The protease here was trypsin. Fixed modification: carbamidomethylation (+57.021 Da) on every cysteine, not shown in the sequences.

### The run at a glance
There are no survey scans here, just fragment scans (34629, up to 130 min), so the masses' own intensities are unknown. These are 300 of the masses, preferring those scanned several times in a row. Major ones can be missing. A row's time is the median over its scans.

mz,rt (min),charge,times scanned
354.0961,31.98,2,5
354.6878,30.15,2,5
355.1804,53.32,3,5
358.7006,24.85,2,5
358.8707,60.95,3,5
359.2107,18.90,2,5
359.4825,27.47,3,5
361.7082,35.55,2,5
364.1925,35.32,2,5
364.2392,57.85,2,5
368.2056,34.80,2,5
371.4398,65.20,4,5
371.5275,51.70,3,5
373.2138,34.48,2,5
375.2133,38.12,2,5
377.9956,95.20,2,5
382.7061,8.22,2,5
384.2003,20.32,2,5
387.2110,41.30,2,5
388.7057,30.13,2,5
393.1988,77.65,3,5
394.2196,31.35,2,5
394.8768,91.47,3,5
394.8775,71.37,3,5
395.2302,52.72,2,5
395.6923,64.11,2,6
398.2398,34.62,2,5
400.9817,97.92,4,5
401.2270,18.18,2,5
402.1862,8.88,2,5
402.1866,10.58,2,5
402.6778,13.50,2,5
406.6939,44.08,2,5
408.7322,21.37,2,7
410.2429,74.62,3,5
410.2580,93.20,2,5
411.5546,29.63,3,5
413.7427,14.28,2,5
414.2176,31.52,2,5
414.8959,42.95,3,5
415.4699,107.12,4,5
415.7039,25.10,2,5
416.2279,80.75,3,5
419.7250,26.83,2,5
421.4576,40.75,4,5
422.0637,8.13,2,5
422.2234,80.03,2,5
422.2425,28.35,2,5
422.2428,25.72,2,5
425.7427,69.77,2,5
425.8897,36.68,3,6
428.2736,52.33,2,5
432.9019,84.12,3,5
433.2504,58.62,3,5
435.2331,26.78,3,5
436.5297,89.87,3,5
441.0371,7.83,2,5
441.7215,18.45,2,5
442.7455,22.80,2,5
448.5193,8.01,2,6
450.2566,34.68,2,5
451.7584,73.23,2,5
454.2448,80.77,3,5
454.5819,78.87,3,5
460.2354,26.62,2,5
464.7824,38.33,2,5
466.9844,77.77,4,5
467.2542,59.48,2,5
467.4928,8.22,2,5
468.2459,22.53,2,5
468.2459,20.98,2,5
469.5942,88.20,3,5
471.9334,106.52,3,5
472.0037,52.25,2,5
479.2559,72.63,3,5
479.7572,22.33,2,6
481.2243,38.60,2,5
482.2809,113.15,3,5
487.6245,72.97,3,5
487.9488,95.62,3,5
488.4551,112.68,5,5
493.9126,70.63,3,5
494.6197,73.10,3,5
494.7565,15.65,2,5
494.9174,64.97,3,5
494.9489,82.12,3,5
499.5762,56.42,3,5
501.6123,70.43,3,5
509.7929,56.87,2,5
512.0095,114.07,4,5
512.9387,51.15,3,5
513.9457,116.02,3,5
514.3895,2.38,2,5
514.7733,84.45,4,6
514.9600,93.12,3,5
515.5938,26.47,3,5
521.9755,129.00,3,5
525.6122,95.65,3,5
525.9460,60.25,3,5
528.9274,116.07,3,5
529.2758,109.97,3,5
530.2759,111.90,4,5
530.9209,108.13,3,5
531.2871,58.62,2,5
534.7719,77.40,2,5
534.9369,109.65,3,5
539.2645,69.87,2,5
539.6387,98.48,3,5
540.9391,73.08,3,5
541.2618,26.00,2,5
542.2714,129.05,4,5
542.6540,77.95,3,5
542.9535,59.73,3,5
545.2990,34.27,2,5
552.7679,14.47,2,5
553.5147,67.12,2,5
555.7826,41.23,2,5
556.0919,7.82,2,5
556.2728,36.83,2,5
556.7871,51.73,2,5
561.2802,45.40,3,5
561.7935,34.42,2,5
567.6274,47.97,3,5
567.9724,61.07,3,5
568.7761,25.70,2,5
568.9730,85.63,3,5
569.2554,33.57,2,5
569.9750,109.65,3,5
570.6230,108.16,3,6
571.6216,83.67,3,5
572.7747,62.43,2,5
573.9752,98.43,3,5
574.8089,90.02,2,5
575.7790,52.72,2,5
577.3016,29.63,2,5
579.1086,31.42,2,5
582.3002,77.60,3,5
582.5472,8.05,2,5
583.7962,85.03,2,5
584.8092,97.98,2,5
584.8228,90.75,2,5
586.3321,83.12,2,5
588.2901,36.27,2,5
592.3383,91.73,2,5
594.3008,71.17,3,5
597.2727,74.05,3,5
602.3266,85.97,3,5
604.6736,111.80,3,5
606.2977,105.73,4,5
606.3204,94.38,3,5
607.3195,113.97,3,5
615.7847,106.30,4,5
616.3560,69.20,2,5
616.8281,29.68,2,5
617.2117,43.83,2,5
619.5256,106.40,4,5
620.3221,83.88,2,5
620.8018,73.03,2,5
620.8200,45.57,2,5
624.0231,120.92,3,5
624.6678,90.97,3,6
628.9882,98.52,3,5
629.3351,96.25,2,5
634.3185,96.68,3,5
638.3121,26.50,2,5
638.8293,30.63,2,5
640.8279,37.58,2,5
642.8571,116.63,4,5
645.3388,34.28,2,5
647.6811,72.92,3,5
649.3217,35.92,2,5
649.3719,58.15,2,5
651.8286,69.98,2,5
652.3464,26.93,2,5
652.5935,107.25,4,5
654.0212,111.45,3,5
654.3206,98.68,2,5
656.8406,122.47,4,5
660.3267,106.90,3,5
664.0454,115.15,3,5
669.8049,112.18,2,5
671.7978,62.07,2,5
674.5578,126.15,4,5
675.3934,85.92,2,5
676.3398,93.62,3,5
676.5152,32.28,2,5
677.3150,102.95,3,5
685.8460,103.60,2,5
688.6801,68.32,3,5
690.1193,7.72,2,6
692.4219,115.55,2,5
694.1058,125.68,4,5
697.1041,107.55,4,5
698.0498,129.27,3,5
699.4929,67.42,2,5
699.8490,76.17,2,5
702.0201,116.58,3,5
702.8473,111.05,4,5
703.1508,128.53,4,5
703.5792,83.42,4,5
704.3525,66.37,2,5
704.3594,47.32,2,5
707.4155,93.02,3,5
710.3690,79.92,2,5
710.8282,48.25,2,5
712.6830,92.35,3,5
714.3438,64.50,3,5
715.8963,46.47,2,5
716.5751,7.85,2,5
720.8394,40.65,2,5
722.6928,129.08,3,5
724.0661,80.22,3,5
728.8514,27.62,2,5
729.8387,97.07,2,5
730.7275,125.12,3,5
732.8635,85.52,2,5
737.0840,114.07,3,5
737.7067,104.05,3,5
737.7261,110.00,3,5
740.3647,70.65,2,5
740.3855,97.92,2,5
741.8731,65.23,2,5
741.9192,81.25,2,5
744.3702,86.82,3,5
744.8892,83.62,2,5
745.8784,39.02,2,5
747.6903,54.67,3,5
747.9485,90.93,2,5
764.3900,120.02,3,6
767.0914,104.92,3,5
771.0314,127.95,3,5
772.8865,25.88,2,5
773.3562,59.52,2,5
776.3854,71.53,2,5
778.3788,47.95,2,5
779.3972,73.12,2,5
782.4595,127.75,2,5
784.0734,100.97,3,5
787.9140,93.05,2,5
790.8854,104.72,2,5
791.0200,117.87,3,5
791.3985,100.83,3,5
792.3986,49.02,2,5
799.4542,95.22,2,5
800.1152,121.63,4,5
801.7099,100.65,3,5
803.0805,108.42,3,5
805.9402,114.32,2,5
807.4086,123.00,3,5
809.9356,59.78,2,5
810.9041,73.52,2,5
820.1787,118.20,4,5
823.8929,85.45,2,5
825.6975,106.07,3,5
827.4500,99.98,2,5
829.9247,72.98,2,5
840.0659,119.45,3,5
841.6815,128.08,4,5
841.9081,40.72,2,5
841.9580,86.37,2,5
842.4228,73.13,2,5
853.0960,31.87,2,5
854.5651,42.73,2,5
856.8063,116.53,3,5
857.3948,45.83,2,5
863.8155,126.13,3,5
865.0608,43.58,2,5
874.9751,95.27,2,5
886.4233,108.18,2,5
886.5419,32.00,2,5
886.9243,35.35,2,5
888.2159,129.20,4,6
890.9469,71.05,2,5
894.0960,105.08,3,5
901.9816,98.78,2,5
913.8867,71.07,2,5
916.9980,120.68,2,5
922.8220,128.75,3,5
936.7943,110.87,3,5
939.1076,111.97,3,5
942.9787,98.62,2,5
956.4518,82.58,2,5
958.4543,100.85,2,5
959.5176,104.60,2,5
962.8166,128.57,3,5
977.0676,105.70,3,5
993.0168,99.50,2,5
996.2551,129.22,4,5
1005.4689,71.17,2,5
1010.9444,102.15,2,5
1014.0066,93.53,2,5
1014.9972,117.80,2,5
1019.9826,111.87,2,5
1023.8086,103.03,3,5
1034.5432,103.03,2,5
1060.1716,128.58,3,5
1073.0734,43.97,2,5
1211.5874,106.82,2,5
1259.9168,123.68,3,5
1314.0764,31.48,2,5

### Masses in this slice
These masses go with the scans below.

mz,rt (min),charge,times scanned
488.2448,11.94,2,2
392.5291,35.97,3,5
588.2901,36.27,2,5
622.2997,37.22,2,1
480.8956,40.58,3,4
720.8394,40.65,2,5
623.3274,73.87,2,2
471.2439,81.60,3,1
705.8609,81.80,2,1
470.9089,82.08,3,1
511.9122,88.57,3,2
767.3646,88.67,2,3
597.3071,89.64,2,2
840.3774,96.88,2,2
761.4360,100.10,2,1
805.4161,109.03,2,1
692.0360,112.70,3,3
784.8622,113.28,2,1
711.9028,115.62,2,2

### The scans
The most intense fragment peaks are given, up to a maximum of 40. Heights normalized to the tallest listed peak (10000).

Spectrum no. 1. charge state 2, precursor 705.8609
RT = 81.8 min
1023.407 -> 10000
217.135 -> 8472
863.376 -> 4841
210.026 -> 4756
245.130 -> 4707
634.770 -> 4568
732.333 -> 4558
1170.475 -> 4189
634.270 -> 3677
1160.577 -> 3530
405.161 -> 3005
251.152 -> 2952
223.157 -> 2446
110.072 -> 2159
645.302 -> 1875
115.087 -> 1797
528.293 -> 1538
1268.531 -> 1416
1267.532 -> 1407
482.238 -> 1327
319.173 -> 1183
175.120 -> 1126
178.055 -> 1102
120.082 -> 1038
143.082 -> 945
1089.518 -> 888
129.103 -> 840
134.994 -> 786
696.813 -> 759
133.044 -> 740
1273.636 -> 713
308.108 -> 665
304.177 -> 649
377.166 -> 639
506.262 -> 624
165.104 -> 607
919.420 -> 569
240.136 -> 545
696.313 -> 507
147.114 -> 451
Assignments: 175.120: y1; 528.293: y5; 1160.577: y11; 251.152: b2; 304.177: b3-H2O; 223.157: a2; 110.072: immonium H; 120.082: immonium F
Best candidate: HLAGLEFDAPQGR (near certain, 99%)
Probable second peptide in the scan: AAPFCMSYYGSR (2+, m/z 705.30): 143.082: b2; 240.136: b3; 319.173: y3; 482.238: y4; 645.302: y5; 732.333: y6; 863.376: y7; 1023.407: y8; 1170.475: y9; 1267.532: y10

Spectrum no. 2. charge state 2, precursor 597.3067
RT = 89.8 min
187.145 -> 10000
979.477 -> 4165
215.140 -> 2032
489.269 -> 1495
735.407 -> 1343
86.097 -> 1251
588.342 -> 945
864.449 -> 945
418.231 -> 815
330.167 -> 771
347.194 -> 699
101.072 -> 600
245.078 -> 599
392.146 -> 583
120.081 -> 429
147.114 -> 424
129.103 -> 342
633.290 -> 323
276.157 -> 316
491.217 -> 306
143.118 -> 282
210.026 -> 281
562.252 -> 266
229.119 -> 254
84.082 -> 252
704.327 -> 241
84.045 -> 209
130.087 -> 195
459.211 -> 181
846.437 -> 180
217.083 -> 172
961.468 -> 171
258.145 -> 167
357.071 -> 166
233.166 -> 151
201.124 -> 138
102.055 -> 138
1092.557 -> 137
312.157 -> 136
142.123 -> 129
Assignments: 147.114: y1; 276.157: y2; 347.194: y3; 418.231: y4; 489.269: y5; 588.342: y6; 735.407: y7; 864.449: y8; 979.477: y9; 1092.557: y10; 215.140: b2; 330.167: b3; 459.211: b4; 129.103: y1-H2O; 130.087: y1-NH3; 258.145: y2-H2O; 846.437: y8-H2O; 961.468: y9-H2O; 312.157: b3-H2O; 187.145: a2; 201.124: int. LD-CO; 217.083: int. DE-CO; 229.119: int. LD; 245.078: int. DE; 392.146: int. DEF; 491.217: int. DEFV; 84.045: immonium E-H2O; 84.082: immonium K-NH3; 86.097: immonium L/I; 102.055: immonium E; 120.081: immonium F
Best candidate: TLDEFVAAAEK (near certain, 99%)

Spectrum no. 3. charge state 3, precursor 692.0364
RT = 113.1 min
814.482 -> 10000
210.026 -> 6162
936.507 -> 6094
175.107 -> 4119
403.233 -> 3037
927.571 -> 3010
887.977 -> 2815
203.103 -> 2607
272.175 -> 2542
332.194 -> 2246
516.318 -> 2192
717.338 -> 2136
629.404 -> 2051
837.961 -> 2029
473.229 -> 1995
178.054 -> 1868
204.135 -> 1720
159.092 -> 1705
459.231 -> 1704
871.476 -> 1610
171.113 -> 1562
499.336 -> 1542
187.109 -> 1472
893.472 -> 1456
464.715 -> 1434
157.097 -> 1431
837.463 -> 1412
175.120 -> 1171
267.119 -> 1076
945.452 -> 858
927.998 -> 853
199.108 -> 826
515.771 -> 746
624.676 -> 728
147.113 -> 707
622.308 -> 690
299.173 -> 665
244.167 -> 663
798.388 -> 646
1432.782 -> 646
Assignments: 147.113: y1; 204.135: y2; 332.194: y4; 403.233: y5; 516.318: y6; 629.404: y7; 814.482: y9; 927.571: y10; 837.463: y17^2+; 887.977: y18^2+; 936.507: y19^2+; 624.676: y19^3+; 203.103: b2; 187.109: y2-NH3; 927.998: y19-NH3^2+; 622.308: b12-NH3^2+; 175.107: a2; 171.113: int. LG; 199.108: int. TP; 299.173: int. LGQ; 837.961: y17^2+ iso1
Best candidate: TTPTGGKDQNFLGQLLAGAGK (near certain, 99%)

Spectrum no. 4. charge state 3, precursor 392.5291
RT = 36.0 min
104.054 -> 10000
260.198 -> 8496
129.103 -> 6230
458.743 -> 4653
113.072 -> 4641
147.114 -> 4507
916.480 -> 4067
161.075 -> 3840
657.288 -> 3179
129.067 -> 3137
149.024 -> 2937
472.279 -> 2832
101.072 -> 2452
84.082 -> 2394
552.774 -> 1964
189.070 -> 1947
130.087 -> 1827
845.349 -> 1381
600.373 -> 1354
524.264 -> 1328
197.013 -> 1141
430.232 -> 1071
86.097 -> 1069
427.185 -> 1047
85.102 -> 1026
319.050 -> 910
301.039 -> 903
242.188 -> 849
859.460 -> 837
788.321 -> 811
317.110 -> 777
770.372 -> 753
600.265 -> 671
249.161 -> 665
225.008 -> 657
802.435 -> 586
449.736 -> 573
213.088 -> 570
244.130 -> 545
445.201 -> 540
Assignments: 147.114: y1; 260.198: y2; 472.279: y4; 600.373: y5; 802.435: y7; 859.460: y8; 430.232: y8^2+; 916.480: y9; 458.743: y9^2+; 524.264: y10^2+; 552.774: y11^2+; 129.067: b2; 129.103: y1-H2O; 130.087: y1-NH3; 242.188: y2-H2O; 449.736: y9-H2O^2+; 101.072: a2; 161.075: int. GM-CO; 189.070: int. GM; 213.088: int. PD; 244.130: int. DK; 317.110: int. GGSD; 84.082: immonium K-NH3; 86.097: immonium L/I; 104.054: immonium M
Best candidate: AGMGGSDKPDLK (near certain, 99%)

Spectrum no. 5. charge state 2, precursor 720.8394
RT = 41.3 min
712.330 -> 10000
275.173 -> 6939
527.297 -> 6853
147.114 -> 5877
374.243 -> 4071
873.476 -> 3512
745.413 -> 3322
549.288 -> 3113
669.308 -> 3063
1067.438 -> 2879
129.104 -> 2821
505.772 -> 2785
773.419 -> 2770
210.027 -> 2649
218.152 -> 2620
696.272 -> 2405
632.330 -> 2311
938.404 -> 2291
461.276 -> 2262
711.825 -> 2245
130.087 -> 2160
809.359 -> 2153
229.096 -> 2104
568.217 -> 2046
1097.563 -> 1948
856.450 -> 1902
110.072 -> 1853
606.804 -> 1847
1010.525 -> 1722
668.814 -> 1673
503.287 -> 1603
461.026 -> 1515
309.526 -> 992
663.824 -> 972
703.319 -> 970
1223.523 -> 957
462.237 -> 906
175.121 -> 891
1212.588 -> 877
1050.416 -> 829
Assignments: 147.114: y1; 218.152: y2; 275.173: y3; 374.243: y4; 503.287: y5; 632.330: y6; 745.413: y7; 873.476: y8; 1010.525: y9; 505.772: y9^2+; 1097.563: y10; 549.288: y10^2+; 1212.588: y11; 606.804: y11^2+; 663.824: y12^2+; 229.096: b2; 568.217: b5; 696.272: b6; 809.359: b7; 938.404: b8; 1067.438: b9; 1223.523: b11; 129.104: y1-H2O; 130.087: y1-NH3; 856.450: y8-NH3; 1050.416: b9-NH3; 712.330: parent-NH3^2+; 110.072: immonium H
Best candidate: NNDSHQIEEVGAK (near certain, 99%)

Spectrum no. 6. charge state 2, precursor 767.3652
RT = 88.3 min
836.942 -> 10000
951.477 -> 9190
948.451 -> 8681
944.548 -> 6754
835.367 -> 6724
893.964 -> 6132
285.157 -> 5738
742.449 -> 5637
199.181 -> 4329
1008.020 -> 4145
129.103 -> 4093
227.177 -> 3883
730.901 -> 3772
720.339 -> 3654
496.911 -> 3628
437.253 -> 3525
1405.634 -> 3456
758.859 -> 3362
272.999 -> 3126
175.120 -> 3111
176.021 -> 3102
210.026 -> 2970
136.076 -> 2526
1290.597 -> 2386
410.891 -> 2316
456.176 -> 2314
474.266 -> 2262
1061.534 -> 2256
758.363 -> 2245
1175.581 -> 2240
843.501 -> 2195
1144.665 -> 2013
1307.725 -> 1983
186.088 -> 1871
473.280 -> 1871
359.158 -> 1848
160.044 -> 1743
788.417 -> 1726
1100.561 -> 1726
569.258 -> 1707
Assignments: 175.120: y1; 474.266: y4; 720.339: y6; 835.367: y7; 948.451: y8; 1061.534: y9; 1175.581: y10; 1290.597: y11; 1405.634: y12; 359.158: b3; 456.176: b4-NH3; 569.258: b5-NH3; 758.363: parent-H2O^2+; 758.859: parent-NH3^2+
Best candidate: KDDNLLDMDEVAR (near certain, 99%)
Probable second peptide in the scan: LIYTVTTPVSQIAK (2+, m/z 767.45): 227.177: b2; 742.449: y7; 843.501: y8; 944.548: y9; 1144.665: y11; 1307.725: y12

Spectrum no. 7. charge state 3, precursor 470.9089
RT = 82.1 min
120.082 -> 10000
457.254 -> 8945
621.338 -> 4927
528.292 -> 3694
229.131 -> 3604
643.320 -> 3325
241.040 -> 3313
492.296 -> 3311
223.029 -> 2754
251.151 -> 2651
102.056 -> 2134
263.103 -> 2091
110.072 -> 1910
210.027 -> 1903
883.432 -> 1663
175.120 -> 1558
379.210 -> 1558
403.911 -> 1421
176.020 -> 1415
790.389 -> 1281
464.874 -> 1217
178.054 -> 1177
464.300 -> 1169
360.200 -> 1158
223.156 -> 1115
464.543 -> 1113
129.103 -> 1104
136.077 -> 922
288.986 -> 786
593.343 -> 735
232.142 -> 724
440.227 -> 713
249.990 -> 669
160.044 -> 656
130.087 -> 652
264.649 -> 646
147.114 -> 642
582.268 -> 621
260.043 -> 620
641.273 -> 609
Same neutral mass as scan 1, at another charge and at about the same time. Recurring here: that scan's b2, y1 and y5.
Assignments: 175.120: y1; 232.142: y2; 360.200: y3; 457.254: y4; 229.131: y4^2+; 528.292: y5; 264.649: y5^2+; 643.320: y6; 790.389: y7; 251.151: b2; 379.210: b4; 492.296: b5; 621.338: b6; 883.432: b8; 440.227: y4-NH3; 223.156: a2; 464.300: a5; 593.343: a6; 263.103: int. FD; 102.056: immonium E; 110.072: immonium H; 120.082: immonium F
Best candidate: HLAGLEFDAPQGR (near certain, 99%)

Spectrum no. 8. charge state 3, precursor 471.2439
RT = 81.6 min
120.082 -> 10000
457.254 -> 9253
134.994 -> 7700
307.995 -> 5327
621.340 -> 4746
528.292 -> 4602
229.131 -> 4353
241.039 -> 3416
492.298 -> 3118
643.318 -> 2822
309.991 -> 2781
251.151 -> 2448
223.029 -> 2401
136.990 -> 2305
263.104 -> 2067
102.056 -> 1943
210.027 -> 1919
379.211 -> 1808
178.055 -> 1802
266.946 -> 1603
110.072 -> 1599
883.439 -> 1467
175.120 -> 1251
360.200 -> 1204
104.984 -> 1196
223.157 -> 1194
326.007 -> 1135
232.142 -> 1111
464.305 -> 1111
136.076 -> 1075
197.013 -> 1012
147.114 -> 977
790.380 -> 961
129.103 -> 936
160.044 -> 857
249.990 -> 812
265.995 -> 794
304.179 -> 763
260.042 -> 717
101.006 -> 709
Assignments: 175.120: y1; 232.142: y2; 360.200: y3; 457.254: y4; 229.131: y4^2+; 528.292: y5; 643.318: y6; 251.151: b2; 379.211: b4; 492.298: b5; 621.340: b6; 883.439: b8; 304.179: b3-H2O; 223.157: a2; 263.104: int. FD; 102.056: immonium E; 110.072: immonium H; 120.082: immonium F
Best candidate: HLAGLEFDAPQGR isolated at M+1 (near certain, 99%)

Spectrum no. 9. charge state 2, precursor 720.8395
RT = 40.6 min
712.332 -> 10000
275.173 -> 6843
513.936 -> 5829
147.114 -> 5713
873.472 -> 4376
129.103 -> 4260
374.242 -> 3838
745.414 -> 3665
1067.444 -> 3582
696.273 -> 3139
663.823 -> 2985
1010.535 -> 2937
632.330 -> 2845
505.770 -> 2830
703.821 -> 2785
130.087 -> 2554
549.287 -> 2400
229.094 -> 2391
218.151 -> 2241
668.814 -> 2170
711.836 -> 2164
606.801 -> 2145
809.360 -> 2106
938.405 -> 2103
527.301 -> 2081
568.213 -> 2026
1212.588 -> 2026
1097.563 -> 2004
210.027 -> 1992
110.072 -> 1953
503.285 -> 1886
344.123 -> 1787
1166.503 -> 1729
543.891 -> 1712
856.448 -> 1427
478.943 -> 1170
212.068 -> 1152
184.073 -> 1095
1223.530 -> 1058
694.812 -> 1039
Same precursor as scan 5. The peaks in common include scan 5's y8, y9, y9^2+, y10, y10^2+, y11, y11^2+ and y12^2+.
Assignments: 147.114: y1; 218.151: y2; 275.173: y3; 374.242: y4; 503.285: y5; 632.330: y6; 745.414: y7; 873.472: y8; 1010.535: y9; 505.770: y9^2+; 1097.563: y10; 549.287: y10^2+; 1212.588: y11; 606.801: y11^2+; 663.823: y12^2+; 229.094: b2; 344.123: b3; 568.213: b5; 696.273: b6; 809.360: b7; 938.405: b8; 1067.444: b9; 1166.503: b10; 1223.530: b11; 129.103: y1-H2O; 130.087: y1-NH3; 856.448: y8-NH3; 212.068: b2-NH3; 711.836: parent-H2O^2+; 712.332: parent-NH3^2+; 110.072: immonium H
Best candidate: NNDSHQIEEVGAK (near certain, 99%)

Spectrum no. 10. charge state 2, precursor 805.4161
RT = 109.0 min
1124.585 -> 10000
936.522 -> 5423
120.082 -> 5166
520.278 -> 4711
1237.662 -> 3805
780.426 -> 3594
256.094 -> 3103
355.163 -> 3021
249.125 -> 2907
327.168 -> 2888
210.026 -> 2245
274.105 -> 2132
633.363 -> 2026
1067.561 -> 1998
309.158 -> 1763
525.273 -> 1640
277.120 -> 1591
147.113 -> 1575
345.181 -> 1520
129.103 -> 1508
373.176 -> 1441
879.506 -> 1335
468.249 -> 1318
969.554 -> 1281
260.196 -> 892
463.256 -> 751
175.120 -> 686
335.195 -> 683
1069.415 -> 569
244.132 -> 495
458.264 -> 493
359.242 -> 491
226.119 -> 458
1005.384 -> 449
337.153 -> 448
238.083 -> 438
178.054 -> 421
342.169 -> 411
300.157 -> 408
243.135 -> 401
Assignments: 147.113: y1; 335.195: y3; 463.256: y4; 520.278: y5; 633.363: y6; 780.426: y7; 879.506: y8; 936.522: y9; 1067.561: y10; 1124.585: y11; 1237.662: y12; 274.105: b3; 373.176: b4; 129.103: y1-H2O; 256.094: b3-H2O; 355.163: b4-H2O; 468.249: b5-H2O; 525.273: b6-H2O; 345.181: a4; 226.119: int. GSV-H2O; 244.132: int. GSV; 120.082: immonium F
Best candidate: EGSVLGMGVFIGQSTK (near certain, 99%)

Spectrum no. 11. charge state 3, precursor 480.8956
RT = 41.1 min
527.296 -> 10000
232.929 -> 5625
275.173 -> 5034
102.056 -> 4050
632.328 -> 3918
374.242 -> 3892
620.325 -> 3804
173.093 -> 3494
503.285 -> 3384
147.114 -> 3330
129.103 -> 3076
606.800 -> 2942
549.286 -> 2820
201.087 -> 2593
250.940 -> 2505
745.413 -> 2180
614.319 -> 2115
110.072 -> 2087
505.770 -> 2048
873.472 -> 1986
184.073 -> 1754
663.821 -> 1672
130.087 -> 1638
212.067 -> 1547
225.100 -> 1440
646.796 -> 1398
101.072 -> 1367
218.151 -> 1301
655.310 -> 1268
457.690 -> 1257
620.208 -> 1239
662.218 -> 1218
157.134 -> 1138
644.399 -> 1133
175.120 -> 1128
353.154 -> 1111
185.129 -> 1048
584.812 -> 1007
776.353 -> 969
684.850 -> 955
Same neutral mass as scan 9, in a different charge state and at about the same time. The peaks in common include scan 9's y5, y6, y7, y8, y9^2+, y10^2+, y11^2+ and y12^2+.
Assignments: 147.114: y1; 218.151: y2; 275.173: y3; 374.242: y4; 503.285: y5; 632.328: y6; 745.413: y7; 873.472: y8; 505.770: y9^2+; 549.286: y10^2+; 606.800: y11^2+; 663.821: y12^2+; 129.103: y1-H2O; 130.087: y1-NH3; 614.319: y6-H2O; 655.310: y12-NH3^2+; 212.067: b2-NH3; 225.100: int. SH; 101.072: immonium Q; 102.056: immonium E; 110.072: immonium H
Best candidate: NNDSHQIEEVGAK (near certain, 99%)

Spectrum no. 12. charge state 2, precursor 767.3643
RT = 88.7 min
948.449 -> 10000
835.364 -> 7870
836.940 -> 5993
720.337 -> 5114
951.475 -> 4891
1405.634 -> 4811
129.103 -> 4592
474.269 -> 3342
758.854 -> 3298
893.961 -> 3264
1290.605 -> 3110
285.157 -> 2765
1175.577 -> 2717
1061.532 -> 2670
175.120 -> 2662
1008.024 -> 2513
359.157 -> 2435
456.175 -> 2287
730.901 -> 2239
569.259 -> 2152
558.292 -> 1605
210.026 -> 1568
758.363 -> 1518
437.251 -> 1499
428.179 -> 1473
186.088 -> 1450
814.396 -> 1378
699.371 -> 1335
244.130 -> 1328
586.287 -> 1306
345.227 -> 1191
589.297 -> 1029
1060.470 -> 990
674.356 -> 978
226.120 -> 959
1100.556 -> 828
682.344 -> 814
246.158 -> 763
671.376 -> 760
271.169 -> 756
Same precursor as scan 6 and at about the same time. Shared peaks include that scan's y4, y6, y7, y8, y9, y10, y11 and y12.
Assignments: 175.120: y1; 246.158: y2; 345.227: y3; 474.269: y4; 589.297: y5; 720.337: y6; 835.364: y7; 948.449: y8; 1061.532: y9; 1175.577: y10; 1290.605: y11; 1405.634: y12; 244.130: b2; 359.157: b3; 586.287: b5; 699.371: b6; 814.396: b7; 1060.470: b9; 226.120: b2-H2O; 456.175: b4-NH3; 569.259: b5-NH3; 682.344: b6-NH3; 558.292: a5; 671.376: a6; 758.363: parent-H2O^2+; 758.854: parent-NH3^2+
Best candidate: KDDNLLDMDEVAR (near certain, 99%)

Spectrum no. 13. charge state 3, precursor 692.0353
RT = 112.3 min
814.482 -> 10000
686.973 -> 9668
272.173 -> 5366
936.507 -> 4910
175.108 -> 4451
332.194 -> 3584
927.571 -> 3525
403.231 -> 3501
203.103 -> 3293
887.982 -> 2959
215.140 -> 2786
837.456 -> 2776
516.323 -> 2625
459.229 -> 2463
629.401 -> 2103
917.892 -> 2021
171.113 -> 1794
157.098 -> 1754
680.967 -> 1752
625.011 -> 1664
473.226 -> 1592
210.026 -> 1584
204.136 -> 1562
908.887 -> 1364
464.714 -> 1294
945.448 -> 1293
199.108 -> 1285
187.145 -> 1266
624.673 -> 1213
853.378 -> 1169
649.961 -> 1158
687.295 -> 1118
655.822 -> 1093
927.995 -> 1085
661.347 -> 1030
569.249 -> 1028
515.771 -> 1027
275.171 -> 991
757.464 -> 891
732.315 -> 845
Same precursor as scan 3. Shared peaks include scan 3's y6, y7, y9, y10, y17^2+, y18^2+, y19^2+ and y19^3+.
Assignments: 204.136: y2; 275.171: y3; 332.194: y4; 403.231: y5; 516.323: y6; 629.401: y7; 757.464: y8; 814.482: y9; 927.571: y10; 837.456: y17^2+; 887.982: y18^2+; 936.507: y19^2+; 624.673: y19^3+; 203.103: b2; 927.995: y19-NH3^2+; 175.108: a2; 171.113: int. LG; 199.108: int. TP; 625.011: y19^3+ iso1
Best candidate: TTPTGGKDQNFLGQLLAGAGK (near certain, 99%)

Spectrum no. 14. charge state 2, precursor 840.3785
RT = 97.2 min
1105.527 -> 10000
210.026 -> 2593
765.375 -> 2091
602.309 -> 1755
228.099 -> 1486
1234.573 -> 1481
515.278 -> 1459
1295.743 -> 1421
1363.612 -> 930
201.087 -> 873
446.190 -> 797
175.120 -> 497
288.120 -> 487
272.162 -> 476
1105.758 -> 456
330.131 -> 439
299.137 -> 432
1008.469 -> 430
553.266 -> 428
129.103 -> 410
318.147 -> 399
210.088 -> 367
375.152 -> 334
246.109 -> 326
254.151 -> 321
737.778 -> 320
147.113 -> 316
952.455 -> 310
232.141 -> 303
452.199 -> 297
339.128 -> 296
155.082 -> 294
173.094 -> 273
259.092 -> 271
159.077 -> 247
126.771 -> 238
Assignments: 175.120: y1; 232.141: y2; 515.278: y4; 602.309: y5; 765.375: y6; 1008.469: y8; 1105.527: y9; 553.266: y9^2+; 1234.573: y10; 1363.612: y11; 159.077: b2; 246.109: b3; 446.190: b5; 228.099: b3-H2O; 299.137: b4-H2O; 155.082: int. PG; 173.094: int. AE-CO; 201.087: int. AE; 259.092: int. EE; 288.120: int. SAE; 330.131: int. AEE; 375.152: int. SSAE
Best candidate: ASSAEEPGWYSPWGR (near certain, 99%)

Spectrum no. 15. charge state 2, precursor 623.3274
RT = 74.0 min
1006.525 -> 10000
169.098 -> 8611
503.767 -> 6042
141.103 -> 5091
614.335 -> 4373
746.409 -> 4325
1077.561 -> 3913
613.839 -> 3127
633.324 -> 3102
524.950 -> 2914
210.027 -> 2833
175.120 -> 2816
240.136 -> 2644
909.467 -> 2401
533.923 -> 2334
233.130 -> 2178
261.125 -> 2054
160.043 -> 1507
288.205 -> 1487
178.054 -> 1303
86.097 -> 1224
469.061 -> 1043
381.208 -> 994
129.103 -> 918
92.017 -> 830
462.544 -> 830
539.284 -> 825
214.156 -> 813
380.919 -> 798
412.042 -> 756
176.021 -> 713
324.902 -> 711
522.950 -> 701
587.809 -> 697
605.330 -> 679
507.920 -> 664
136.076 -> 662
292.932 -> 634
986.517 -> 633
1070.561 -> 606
Assignments: 175.120: y1; 288.205: y2; 633.324: y5; 746.409: y6; 909.467: y7; 1006.525: y8; 503.767: y8^2+; 1077.561: y9; 539.284: y9^2+; 587.809: y10^2+; 169.098: b2; 240.136: b3; 141.103: a2; 233.130: int. PY-CO; 261.125: int. PY; 86.097: immonium L/I; 136.076: immonium Y
Best candidate: APAPYLSEELR (near certain, 99%)

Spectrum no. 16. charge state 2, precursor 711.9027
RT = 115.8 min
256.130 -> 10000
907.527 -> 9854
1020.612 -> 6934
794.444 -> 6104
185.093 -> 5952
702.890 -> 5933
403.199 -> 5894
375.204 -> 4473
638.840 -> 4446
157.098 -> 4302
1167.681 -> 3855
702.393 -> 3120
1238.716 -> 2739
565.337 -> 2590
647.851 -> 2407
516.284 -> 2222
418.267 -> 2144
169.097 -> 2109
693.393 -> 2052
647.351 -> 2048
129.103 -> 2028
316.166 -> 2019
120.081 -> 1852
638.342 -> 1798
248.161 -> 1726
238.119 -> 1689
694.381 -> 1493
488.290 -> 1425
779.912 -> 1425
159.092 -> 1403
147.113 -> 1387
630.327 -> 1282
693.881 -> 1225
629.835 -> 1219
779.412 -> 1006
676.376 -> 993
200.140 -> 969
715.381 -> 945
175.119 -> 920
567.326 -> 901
Assignments: 147.113: y1; 248.161: y2; 418.267: y4; 565.337: y5; 693.393: y6; 794.444: y7; 907.527: y8; 1020.612: y9; 1167.681: y10; 1238.716: y11; 185.093: b2; 256.130: b3; 403.199: b4; 516.284: b5; 129.103: y1-H2O; 238.119: b3-H2O; 157.098: a2; 375.204: a4; 488.290: a5; 169.097: int. PA; 316.166: int. PAF; 120.081: immonium F
Best candidate: SPAFILTQFGLTK (near certain, 99%)

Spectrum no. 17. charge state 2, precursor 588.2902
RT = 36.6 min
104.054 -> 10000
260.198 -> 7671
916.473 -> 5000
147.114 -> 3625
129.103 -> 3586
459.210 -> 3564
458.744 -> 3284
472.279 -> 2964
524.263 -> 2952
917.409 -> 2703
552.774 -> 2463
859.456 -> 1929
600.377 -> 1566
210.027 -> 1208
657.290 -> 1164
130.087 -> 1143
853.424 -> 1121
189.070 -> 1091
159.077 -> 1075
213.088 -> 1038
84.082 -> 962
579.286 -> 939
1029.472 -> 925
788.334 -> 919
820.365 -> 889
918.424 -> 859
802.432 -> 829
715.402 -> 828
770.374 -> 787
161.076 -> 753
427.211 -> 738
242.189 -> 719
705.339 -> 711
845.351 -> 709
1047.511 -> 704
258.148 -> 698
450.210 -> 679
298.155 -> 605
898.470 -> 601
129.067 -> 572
Same neutral mass as scan 4, at another charge. Shared peaks include that scan's y4, y5, y7, y8, y9, y9^2+, y10^2+ and y11^2+.
Assignments: 147.114: y1; 260.198: y2; 472.279: y4; 600.377: y5; 715.402: y6; 802.432: y7; 859.456: y8; 916.473: y9; 458.744: y9^2+; 1047.511: y10; 524.263: y10^2+; 552.774: y11^2+; 129.067: b2; 1029.472: b11; 129.103: y1-H2O; 130.087: y1-NH3; 242.189: y2-H2O; 898.470: y9-H2O; 579.286: parent-H2O^2+; 161.076: int. GM-CO; 189.070: int. GM; 213.088: int. PD; 84.082: immonium K-NH3; 104.054: immonium M
Best candidate: AGMGGSDKPDLK (near certain, 99%)

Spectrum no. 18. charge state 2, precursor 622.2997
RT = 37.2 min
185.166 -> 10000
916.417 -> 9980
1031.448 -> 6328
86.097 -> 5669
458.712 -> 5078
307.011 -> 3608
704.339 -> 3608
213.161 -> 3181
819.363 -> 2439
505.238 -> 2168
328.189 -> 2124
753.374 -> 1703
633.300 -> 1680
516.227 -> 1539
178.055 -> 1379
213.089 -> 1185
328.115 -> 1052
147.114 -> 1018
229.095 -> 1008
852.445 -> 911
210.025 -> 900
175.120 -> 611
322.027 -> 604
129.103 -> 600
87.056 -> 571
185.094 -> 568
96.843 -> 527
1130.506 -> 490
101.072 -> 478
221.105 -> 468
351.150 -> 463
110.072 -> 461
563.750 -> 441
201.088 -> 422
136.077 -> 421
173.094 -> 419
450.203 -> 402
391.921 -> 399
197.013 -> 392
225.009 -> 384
Assignments: 175.120: y1; 505.238: y4; 633.300: y5; 704.339: y6; 819.363: y7; 916.417: y8; 458.712: y8^2+; 1031.448: y9; 516.227: y9^2+; 1130.506: y10; 213.161: b2; 328.189: b3; 450.203: y8-NH3^2+; 185.166: a2; 185.094: int. DP-CO; 213.089: int. DP; 328.115: int. DPD; 86.097: immonium L/I; 87.056: immonium N; 101.072: immonium Q
Best candidate: LVDPDAQSNER (near certain, 99%)

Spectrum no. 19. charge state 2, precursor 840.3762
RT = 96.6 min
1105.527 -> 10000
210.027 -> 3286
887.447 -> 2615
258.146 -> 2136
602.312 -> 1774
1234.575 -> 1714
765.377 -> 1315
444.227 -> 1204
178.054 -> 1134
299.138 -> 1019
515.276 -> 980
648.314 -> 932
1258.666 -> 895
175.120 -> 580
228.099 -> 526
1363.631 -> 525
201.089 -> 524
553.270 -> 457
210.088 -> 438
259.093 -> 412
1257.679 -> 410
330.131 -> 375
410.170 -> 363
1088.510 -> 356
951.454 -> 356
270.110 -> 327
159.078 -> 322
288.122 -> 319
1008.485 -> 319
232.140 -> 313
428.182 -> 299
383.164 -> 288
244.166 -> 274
The same precursor as scan 14. The peaks in common include scan 14's y4, y5, y6, y8, y9, y9^2+, y10 and y11.
Assignments: 175.120: y1; 232.140: y2; 515.276: y4; 602.312: y5; 765.377: y6; 951.454: y7; 1008.485: y8; 1105.527: y9; 553.270: y9^2+; 1234.575: y10; 1363.631: y11; 159.078: b2; 1088.510: y9-NH3; 228.099: b3-H2O; 299.138: b4-H2O; 428.182: b5-H2O; 201.089: int. AE; 259.093: int. EE; 270.110: int. SAE-H2O; 288.122: int. SAE; 330.131: int. AEE
Best candidate: ASSAEEPGWYSPWGR (near certain, 99%)

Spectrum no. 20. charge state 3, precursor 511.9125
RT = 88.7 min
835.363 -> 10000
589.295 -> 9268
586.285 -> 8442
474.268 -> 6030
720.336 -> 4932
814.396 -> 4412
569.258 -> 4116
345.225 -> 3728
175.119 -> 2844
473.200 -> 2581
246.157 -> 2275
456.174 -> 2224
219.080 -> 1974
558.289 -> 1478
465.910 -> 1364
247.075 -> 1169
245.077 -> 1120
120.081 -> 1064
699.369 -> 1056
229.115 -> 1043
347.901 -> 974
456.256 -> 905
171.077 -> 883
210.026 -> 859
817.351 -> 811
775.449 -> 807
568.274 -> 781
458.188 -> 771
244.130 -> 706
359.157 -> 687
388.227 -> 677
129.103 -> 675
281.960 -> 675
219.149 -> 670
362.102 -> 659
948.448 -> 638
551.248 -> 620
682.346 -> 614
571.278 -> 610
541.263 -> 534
The same neutral mass as scan 6, in a different charge state and at about the same time. Recurring here: that scan's b3, y1, y4, y6, y7 and y8.
Assignments: 175.119: y1; 246.157: y2; 345.225: y3; 474.268: y4; 589.295: y5; 720.336: y6; 835.363: y7; 948.448: y8; 244.130: b2; 359.157: b3; 473.200: b4; 586.285: b5; 699.369: b6; 814.396: b7; 456.256: y4-H2O; 817.351: y7-H2O; 171.077: b3-H2O^2+; 456.174: b4-NH3; 568.274: b5-H2O; 569.258: b5-NH3; 682.346: b6-NH3; 558.289: a5; 219.080: int. DM-CO; 245.077: int. DE; 247.075: int. DM; 362.102: int. DMD; 458.188: int. DDNL
Best candidate: KDDNLLDMDEVAR (near certain, 99%)

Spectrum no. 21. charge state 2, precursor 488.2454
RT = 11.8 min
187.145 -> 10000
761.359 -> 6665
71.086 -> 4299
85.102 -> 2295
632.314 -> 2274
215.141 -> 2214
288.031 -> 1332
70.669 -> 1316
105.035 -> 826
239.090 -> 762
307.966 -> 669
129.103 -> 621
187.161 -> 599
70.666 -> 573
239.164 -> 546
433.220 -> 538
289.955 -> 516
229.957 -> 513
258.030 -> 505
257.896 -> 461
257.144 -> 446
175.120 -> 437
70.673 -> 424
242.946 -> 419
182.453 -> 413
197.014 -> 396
Assignments: 175.120: y1; 433.220: y4; 632.314: y6; 761.359: y7; 215.141: b2; 187.145: a2
Best candidate: TIEAQSGNR (likely, 75%)

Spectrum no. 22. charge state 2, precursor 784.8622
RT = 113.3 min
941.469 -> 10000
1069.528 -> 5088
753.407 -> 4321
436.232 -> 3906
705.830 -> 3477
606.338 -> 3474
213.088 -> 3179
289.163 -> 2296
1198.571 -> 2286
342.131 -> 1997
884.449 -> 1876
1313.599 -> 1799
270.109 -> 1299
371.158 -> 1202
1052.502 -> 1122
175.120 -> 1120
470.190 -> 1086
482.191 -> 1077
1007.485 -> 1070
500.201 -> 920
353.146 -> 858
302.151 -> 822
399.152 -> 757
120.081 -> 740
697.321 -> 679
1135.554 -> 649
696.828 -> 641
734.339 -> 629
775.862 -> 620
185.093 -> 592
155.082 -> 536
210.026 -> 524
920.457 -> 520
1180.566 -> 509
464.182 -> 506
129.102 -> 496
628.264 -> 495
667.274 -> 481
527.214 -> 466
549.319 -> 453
Assignments: 175.120: y1; 289.163: y3; 436.232: y4; 549.319: y5; 606.338: y6; 753.407: y7; 884.449: y8; 941.469: y9; 1069.528: y10; 1198.571: y11; 1313.599: y12; 705.830: y13^2+; 734.339: y14^2+; 371.158: b4; 500.201: b5; 628.264: b6; 1052.502: y10-NH3; 1180.566: y11-H2O; 696.828: y13-H2O^2+; 697.321: y13-NH3^2+; 353.146: b4-H2O; 482.191: b5-H2O; 667.274: b7-H2O; 775.862: parent-H2O^2+; 155.082: int. GP; 185.093: int. PD-CO; 213.088: int. PD; 270.109: int. GPD; 342.131: int. PDE; 399.152: int. GPDE; 470.190: int. PDEQ; 527.214: int. PDEQG; 120.081: immonium F
Best candidate: TGPDEQGMFGIFGGR (near certain, 99%)

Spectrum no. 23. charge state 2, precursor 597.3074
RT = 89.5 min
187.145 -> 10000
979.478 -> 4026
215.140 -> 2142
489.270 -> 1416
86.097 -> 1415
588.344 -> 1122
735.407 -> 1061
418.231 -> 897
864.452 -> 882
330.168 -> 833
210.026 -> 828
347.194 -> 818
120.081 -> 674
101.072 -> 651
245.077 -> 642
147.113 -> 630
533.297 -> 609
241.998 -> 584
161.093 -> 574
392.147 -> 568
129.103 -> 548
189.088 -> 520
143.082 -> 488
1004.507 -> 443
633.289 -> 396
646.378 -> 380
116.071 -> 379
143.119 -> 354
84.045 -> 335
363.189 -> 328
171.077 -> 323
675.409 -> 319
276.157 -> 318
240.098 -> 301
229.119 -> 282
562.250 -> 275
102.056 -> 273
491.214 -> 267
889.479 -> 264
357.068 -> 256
Same precursor as scan 2 and at about the same time. Recurring here: that scan's y2, y3, y4, y5, y6, y7, y8 and y9.
Assignments: 147.113: y1; 276.157: y2; 347.194: y3; 418.231: y4; 489.270: y5; 588.344: y6; 735.407: y7; 864.452: y8; 979.478: y9; 215.140: b2; 330.168: b3; 129.103: y1-H2O; 187.145: a2; 143.082: int. AA; 229.119: int. LD; 245.077: int. DE; 392.147: int. DEF; 491.214: int. DEFV; 84.045: immonium E-H2O; 86.097: immonium L/I; 102.056: immonium E; 120.081: immonium F
Best candidate: TLDEFVAAAEK (near certain, 99%)

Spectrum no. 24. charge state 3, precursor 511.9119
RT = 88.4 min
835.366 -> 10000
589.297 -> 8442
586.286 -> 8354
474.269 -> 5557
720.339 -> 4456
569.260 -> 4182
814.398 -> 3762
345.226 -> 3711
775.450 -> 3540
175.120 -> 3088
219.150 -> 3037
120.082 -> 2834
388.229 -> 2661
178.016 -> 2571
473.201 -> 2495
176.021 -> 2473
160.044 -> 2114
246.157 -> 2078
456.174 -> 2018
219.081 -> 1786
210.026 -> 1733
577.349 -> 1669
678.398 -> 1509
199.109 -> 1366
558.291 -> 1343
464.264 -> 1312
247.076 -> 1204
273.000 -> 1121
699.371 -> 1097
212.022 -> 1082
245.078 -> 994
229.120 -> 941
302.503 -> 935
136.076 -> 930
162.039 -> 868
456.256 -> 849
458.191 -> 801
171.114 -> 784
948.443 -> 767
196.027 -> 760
The same neutral mass as scan 12, at another charge and at about the same time. Recurring here: that scan's y1, y2, y3, y4, y5, y6, y7 and y8.
Assignments: 175.120: y1; 246.157: y2; 345.226: y3; 474.269: y4; 589.297: y5; 720.339: y6; 835.366: y7; 948.443: y8; 473.201: b4; 586.286: b5; 699.371: b6; 814.398: b7; 456.256: y4-H2O; 456.174: b4-NH3; 569.260: b5-NH3; 558.291: a5; 171.114: int. VA; 219.081: int. DM-CO; 229.120: int. LD; 245.078: int. DE; 247.076: int. DM; 458.191: int. DDNL
Best candidate: KDDNLLDMDEVAR (near certain, 99%)

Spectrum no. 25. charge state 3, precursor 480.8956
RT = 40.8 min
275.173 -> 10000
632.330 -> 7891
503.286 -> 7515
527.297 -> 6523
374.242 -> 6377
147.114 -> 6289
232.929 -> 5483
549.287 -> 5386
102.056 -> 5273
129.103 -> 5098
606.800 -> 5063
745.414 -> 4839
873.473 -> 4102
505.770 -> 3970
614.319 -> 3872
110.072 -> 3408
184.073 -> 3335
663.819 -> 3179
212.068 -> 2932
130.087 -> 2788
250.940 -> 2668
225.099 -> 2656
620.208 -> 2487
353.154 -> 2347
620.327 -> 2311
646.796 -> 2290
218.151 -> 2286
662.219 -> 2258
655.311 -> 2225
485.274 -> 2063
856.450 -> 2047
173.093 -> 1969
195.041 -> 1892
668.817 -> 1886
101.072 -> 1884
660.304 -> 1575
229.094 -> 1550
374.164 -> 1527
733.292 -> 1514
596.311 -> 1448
Same precursor as scan 11 and at about the same time. Recurring here: scan 11's y5, y6, y7, y8, y9^2+, y10^2+, y11^2+ and y12^2+.
Assignments: 147.114: y1; 218.151: y2; 275.173: y3; 374.242: y4; 503.286: y5; 632.330: y6; 745.414: y7; 873.473: y8; 505.770: y9^2+; 549.287: y10^2+; 606.800: y11^2+; 663.819: y12^2+; 229.094: b2; 129.103: y1-H2O; 130.087: y1-NH3; 485.274: y5-H2O; 614.319: y6-H2O; 856.450: y8-NH3; 655.311: y12-NH3^2+; 212.068: b2-NH3; 225.099: int. SH; 101.072: immonium Q; 102.056: immonium E; 110.072: immonium H
Best candidate: NNDSHQIEEVGAK (near certain, 99%)

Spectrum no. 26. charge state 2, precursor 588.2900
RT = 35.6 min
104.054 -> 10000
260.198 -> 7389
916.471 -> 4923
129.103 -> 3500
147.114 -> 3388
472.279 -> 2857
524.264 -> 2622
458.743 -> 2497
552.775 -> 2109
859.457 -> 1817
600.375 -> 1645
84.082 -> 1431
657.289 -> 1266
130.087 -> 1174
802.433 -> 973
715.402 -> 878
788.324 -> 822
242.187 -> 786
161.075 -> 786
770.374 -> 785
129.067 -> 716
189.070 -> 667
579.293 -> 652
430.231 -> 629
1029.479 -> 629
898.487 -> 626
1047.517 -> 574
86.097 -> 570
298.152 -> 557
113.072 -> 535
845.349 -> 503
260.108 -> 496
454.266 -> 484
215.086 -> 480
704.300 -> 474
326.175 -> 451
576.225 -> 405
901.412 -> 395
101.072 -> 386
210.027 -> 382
The same neutral mass as scan 4, at another charge and at about the same time. Recurring here: scan 4's y5, y7, y8, y8^2+, y9, y9^2+, y10^2+ and y11^2+.
Assignments: 147.114: y1; 260.198: y2; 472.279: y4; 600.375: y5; 715.402: y6; 802.433: y7; 859.457: y8; 430.231: y8^2+; 916.471: y9; 458.743: y9^2+; 1047.517: y10; 524.264: y10^2+; 552.775: y11^2+; 129.067: b2; 260.108: b3; 1029.479: b11; 129.103: y1-H2O; 130.087: y1-NH3; 242.187: y2-H2O; 454.266: y4-H2O; 101.072: a2; 579.293: parent-H2O^2+; 161.075: int. GM-CO; 189.070: int. GM; 326.175: int. PDL; 84.082: immonium K-NH3; 86.097: immonium L/I; 104.054: immonium M
Best candidate: AGMGGSDKPDLK (near certain, 99%)

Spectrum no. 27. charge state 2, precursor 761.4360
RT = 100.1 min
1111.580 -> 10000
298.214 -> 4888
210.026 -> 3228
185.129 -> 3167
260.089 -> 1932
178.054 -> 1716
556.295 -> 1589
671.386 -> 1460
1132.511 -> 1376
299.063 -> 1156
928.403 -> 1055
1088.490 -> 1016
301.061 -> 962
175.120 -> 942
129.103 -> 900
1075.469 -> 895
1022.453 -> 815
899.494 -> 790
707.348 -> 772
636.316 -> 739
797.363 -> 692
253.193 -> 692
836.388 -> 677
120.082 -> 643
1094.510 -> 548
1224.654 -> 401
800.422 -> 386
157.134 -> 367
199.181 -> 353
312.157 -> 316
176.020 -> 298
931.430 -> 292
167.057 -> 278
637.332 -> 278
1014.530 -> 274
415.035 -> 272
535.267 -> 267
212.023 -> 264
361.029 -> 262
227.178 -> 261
Assignments: 175.120: y1; 671.386: y6; 800.422: y7; 899.494: y8; 1014.530: y9; 1111.580: y10; 556.295: y10^2+; 1224.654: y11; 185.129: b2; 298.214: b3; 157.134: a2; 199.181: int. LI-CO; 227.178: int. LI; 312.157: int. PDV
Best candidate: ALIIPDVEPNSVVR (near certain, 99%)

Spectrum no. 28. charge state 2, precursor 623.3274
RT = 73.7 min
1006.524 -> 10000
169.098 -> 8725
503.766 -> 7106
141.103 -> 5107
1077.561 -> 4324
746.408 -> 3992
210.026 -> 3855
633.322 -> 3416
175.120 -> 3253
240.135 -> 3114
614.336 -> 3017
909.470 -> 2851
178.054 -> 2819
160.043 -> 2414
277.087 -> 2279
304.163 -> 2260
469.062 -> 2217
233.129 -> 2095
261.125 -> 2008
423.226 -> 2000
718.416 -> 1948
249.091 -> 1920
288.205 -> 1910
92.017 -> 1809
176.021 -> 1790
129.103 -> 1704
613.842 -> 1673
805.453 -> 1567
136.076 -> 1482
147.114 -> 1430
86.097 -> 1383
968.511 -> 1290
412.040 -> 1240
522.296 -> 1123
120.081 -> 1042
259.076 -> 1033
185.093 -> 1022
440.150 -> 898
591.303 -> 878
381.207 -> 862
Same precursor as scan 15 and at about the same time. Recurring here: that scan's y1, y2, y5, y6, y7, y8, y8^2+ and y9.
Assignments: 175.120: y1; 288.205: y2; 633.322: y5; 746.408: y6; 909.470: y7; 1006.524: y8; 503.766: y8^2+; 1077.561: y9; 169.098: b2; 240.135: b3; 141.103: a2; 233.129: int. PY-CO; 261.125: int. PY; 86.097: immonium L/I; 136.076: immonium Y
Best candidate: APAPYLSEELR (near certain, 99%)

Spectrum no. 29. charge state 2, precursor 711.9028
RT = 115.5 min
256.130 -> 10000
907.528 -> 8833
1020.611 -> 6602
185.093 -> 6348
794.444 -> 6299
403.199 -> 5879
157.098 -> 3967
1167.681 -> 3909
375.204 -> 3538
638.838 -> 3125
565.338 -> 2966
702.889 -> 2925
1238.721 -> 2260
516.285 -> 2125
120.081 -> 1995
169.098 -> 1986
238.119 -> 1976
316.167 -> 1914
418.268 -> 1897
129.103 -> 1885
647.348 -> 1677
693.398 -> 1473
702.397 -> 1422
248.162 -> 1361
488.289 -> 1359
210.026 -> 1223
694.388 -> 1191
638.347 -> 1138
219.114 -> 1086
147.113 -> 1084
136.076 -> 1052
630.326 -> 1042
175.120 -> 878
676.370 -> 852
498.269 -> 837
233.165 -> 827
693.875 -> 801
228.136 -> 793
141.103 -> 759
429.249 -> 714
The same precursor as scan 16 and at about the same time. Shared peaks include scan 16's y4, y5, y6, y7, y8, y9, y10 and y11.
Assignments: 147.113: y1; 248.162: y2; 418.268: y4; 565.338: y5; 693.398: y6; 794.444: y7; 907.528: y8; 1020.611: y9; 1167.681: y10; 1238.721: y11; 185.093: b2; 256.130: b3; 403.199: b4; 516.285: b5; 129.103: y1-H2O; 676.370: y6-NH3; 238.119: b3-H2O; 498.269: b5-H2O; 157.098: a2; 228.136: a3; 375.204: a4; 488.289: a5; 141.103: int. PA-CO; 169.098: int. PA; 219.114: int. AF; 316.167: int. PAF; 429.249: int. PAFI; 120.081: immonium F
Best candidate: SPAFILTQFGLTK (near certain, 99%)

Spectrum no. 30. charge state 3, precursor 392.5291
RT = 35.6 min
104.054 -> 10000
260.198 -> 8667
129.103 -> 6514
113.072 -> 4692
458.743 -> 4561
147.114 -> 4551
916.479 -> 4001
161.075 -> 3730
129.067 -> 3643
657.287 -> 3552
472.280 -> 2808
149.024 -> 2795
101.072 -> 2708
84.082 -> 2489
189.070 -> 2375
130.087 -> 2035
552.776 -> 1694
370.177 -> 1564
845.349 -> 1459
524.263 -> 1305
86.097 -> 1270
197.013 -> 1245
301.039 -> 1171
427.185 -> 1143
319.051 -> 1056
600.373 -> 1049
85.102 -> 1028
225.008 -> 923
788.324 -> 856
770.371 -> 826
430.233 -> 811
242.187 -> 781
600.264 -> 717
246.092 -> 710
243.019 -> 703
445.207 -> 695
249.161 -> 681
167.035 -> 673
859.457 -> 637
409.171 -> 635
The same precursor as scan 4 and at about the same time. Recurring here: scan 4's y4, y5, y8, y8^2+, y9, y9^2+, y10^2+ and y11^2+.
Assignments: 147.114: y1; 260.198: y2; 472.280: y4; 600.373: y5; 859.457: y8; 430.233: y8^2+; 916.479: y9; 458.743: y9^2+; 524.263: y10^2+; 552.776: y11^2+; 129.067: b2; 129.103: y1-H2O; 130.087: y1-NH3; 242.187: y2-H2O; 101.072: a2; 161.075: int. GM-CO; 189.070: int. GM; 246.092: int. GMG; 84.082: immonium K-NH3; 86.097: immonium L/I; 104.054: immonium M
Best candidate: AGMGGSDKPDLK (near certain, 99%)

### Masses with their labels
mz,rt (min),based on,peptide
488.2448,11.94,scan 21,TIEAQSGNR (uncertain)
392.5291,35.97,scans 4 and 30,AGMGGSDKPDLK
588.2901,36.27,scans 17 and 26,AGMGGSDKPDLK
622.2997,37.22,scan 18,LVDPDAQSNER
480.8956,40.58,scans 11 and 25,NNDSHQIEEVGAK
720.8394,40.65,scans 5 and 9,NNDSHQIEEVGAK
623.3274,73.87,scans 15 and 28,APAPYLSEELR
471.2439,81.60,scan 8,HLAGLEFDAPQGR isolated at M+1
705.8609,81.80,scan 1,HLAGLEFDAPQGR
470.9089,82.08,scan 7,HLAGLEFDAPQGR
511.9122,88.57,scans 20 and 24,KDDNLLDMDEVAR
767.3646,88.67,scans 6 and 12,KDDNLLDMDEVAR
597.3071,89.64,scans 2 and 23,TLDEFVAAAEK
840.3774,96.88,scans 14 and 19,ASSAEEPGWYSPWGR
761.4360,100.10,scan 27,ALIIPDVEPNSVVR
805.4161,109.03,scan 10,EGSVLGMGVFIGQSTK
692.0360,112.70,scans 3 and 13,TTPTGGKDQNFLGQLLAGAGK
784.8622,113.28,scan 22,TGPDEQGMFGIFGGR
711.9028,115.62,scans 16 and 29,SPAFILTQFGLTK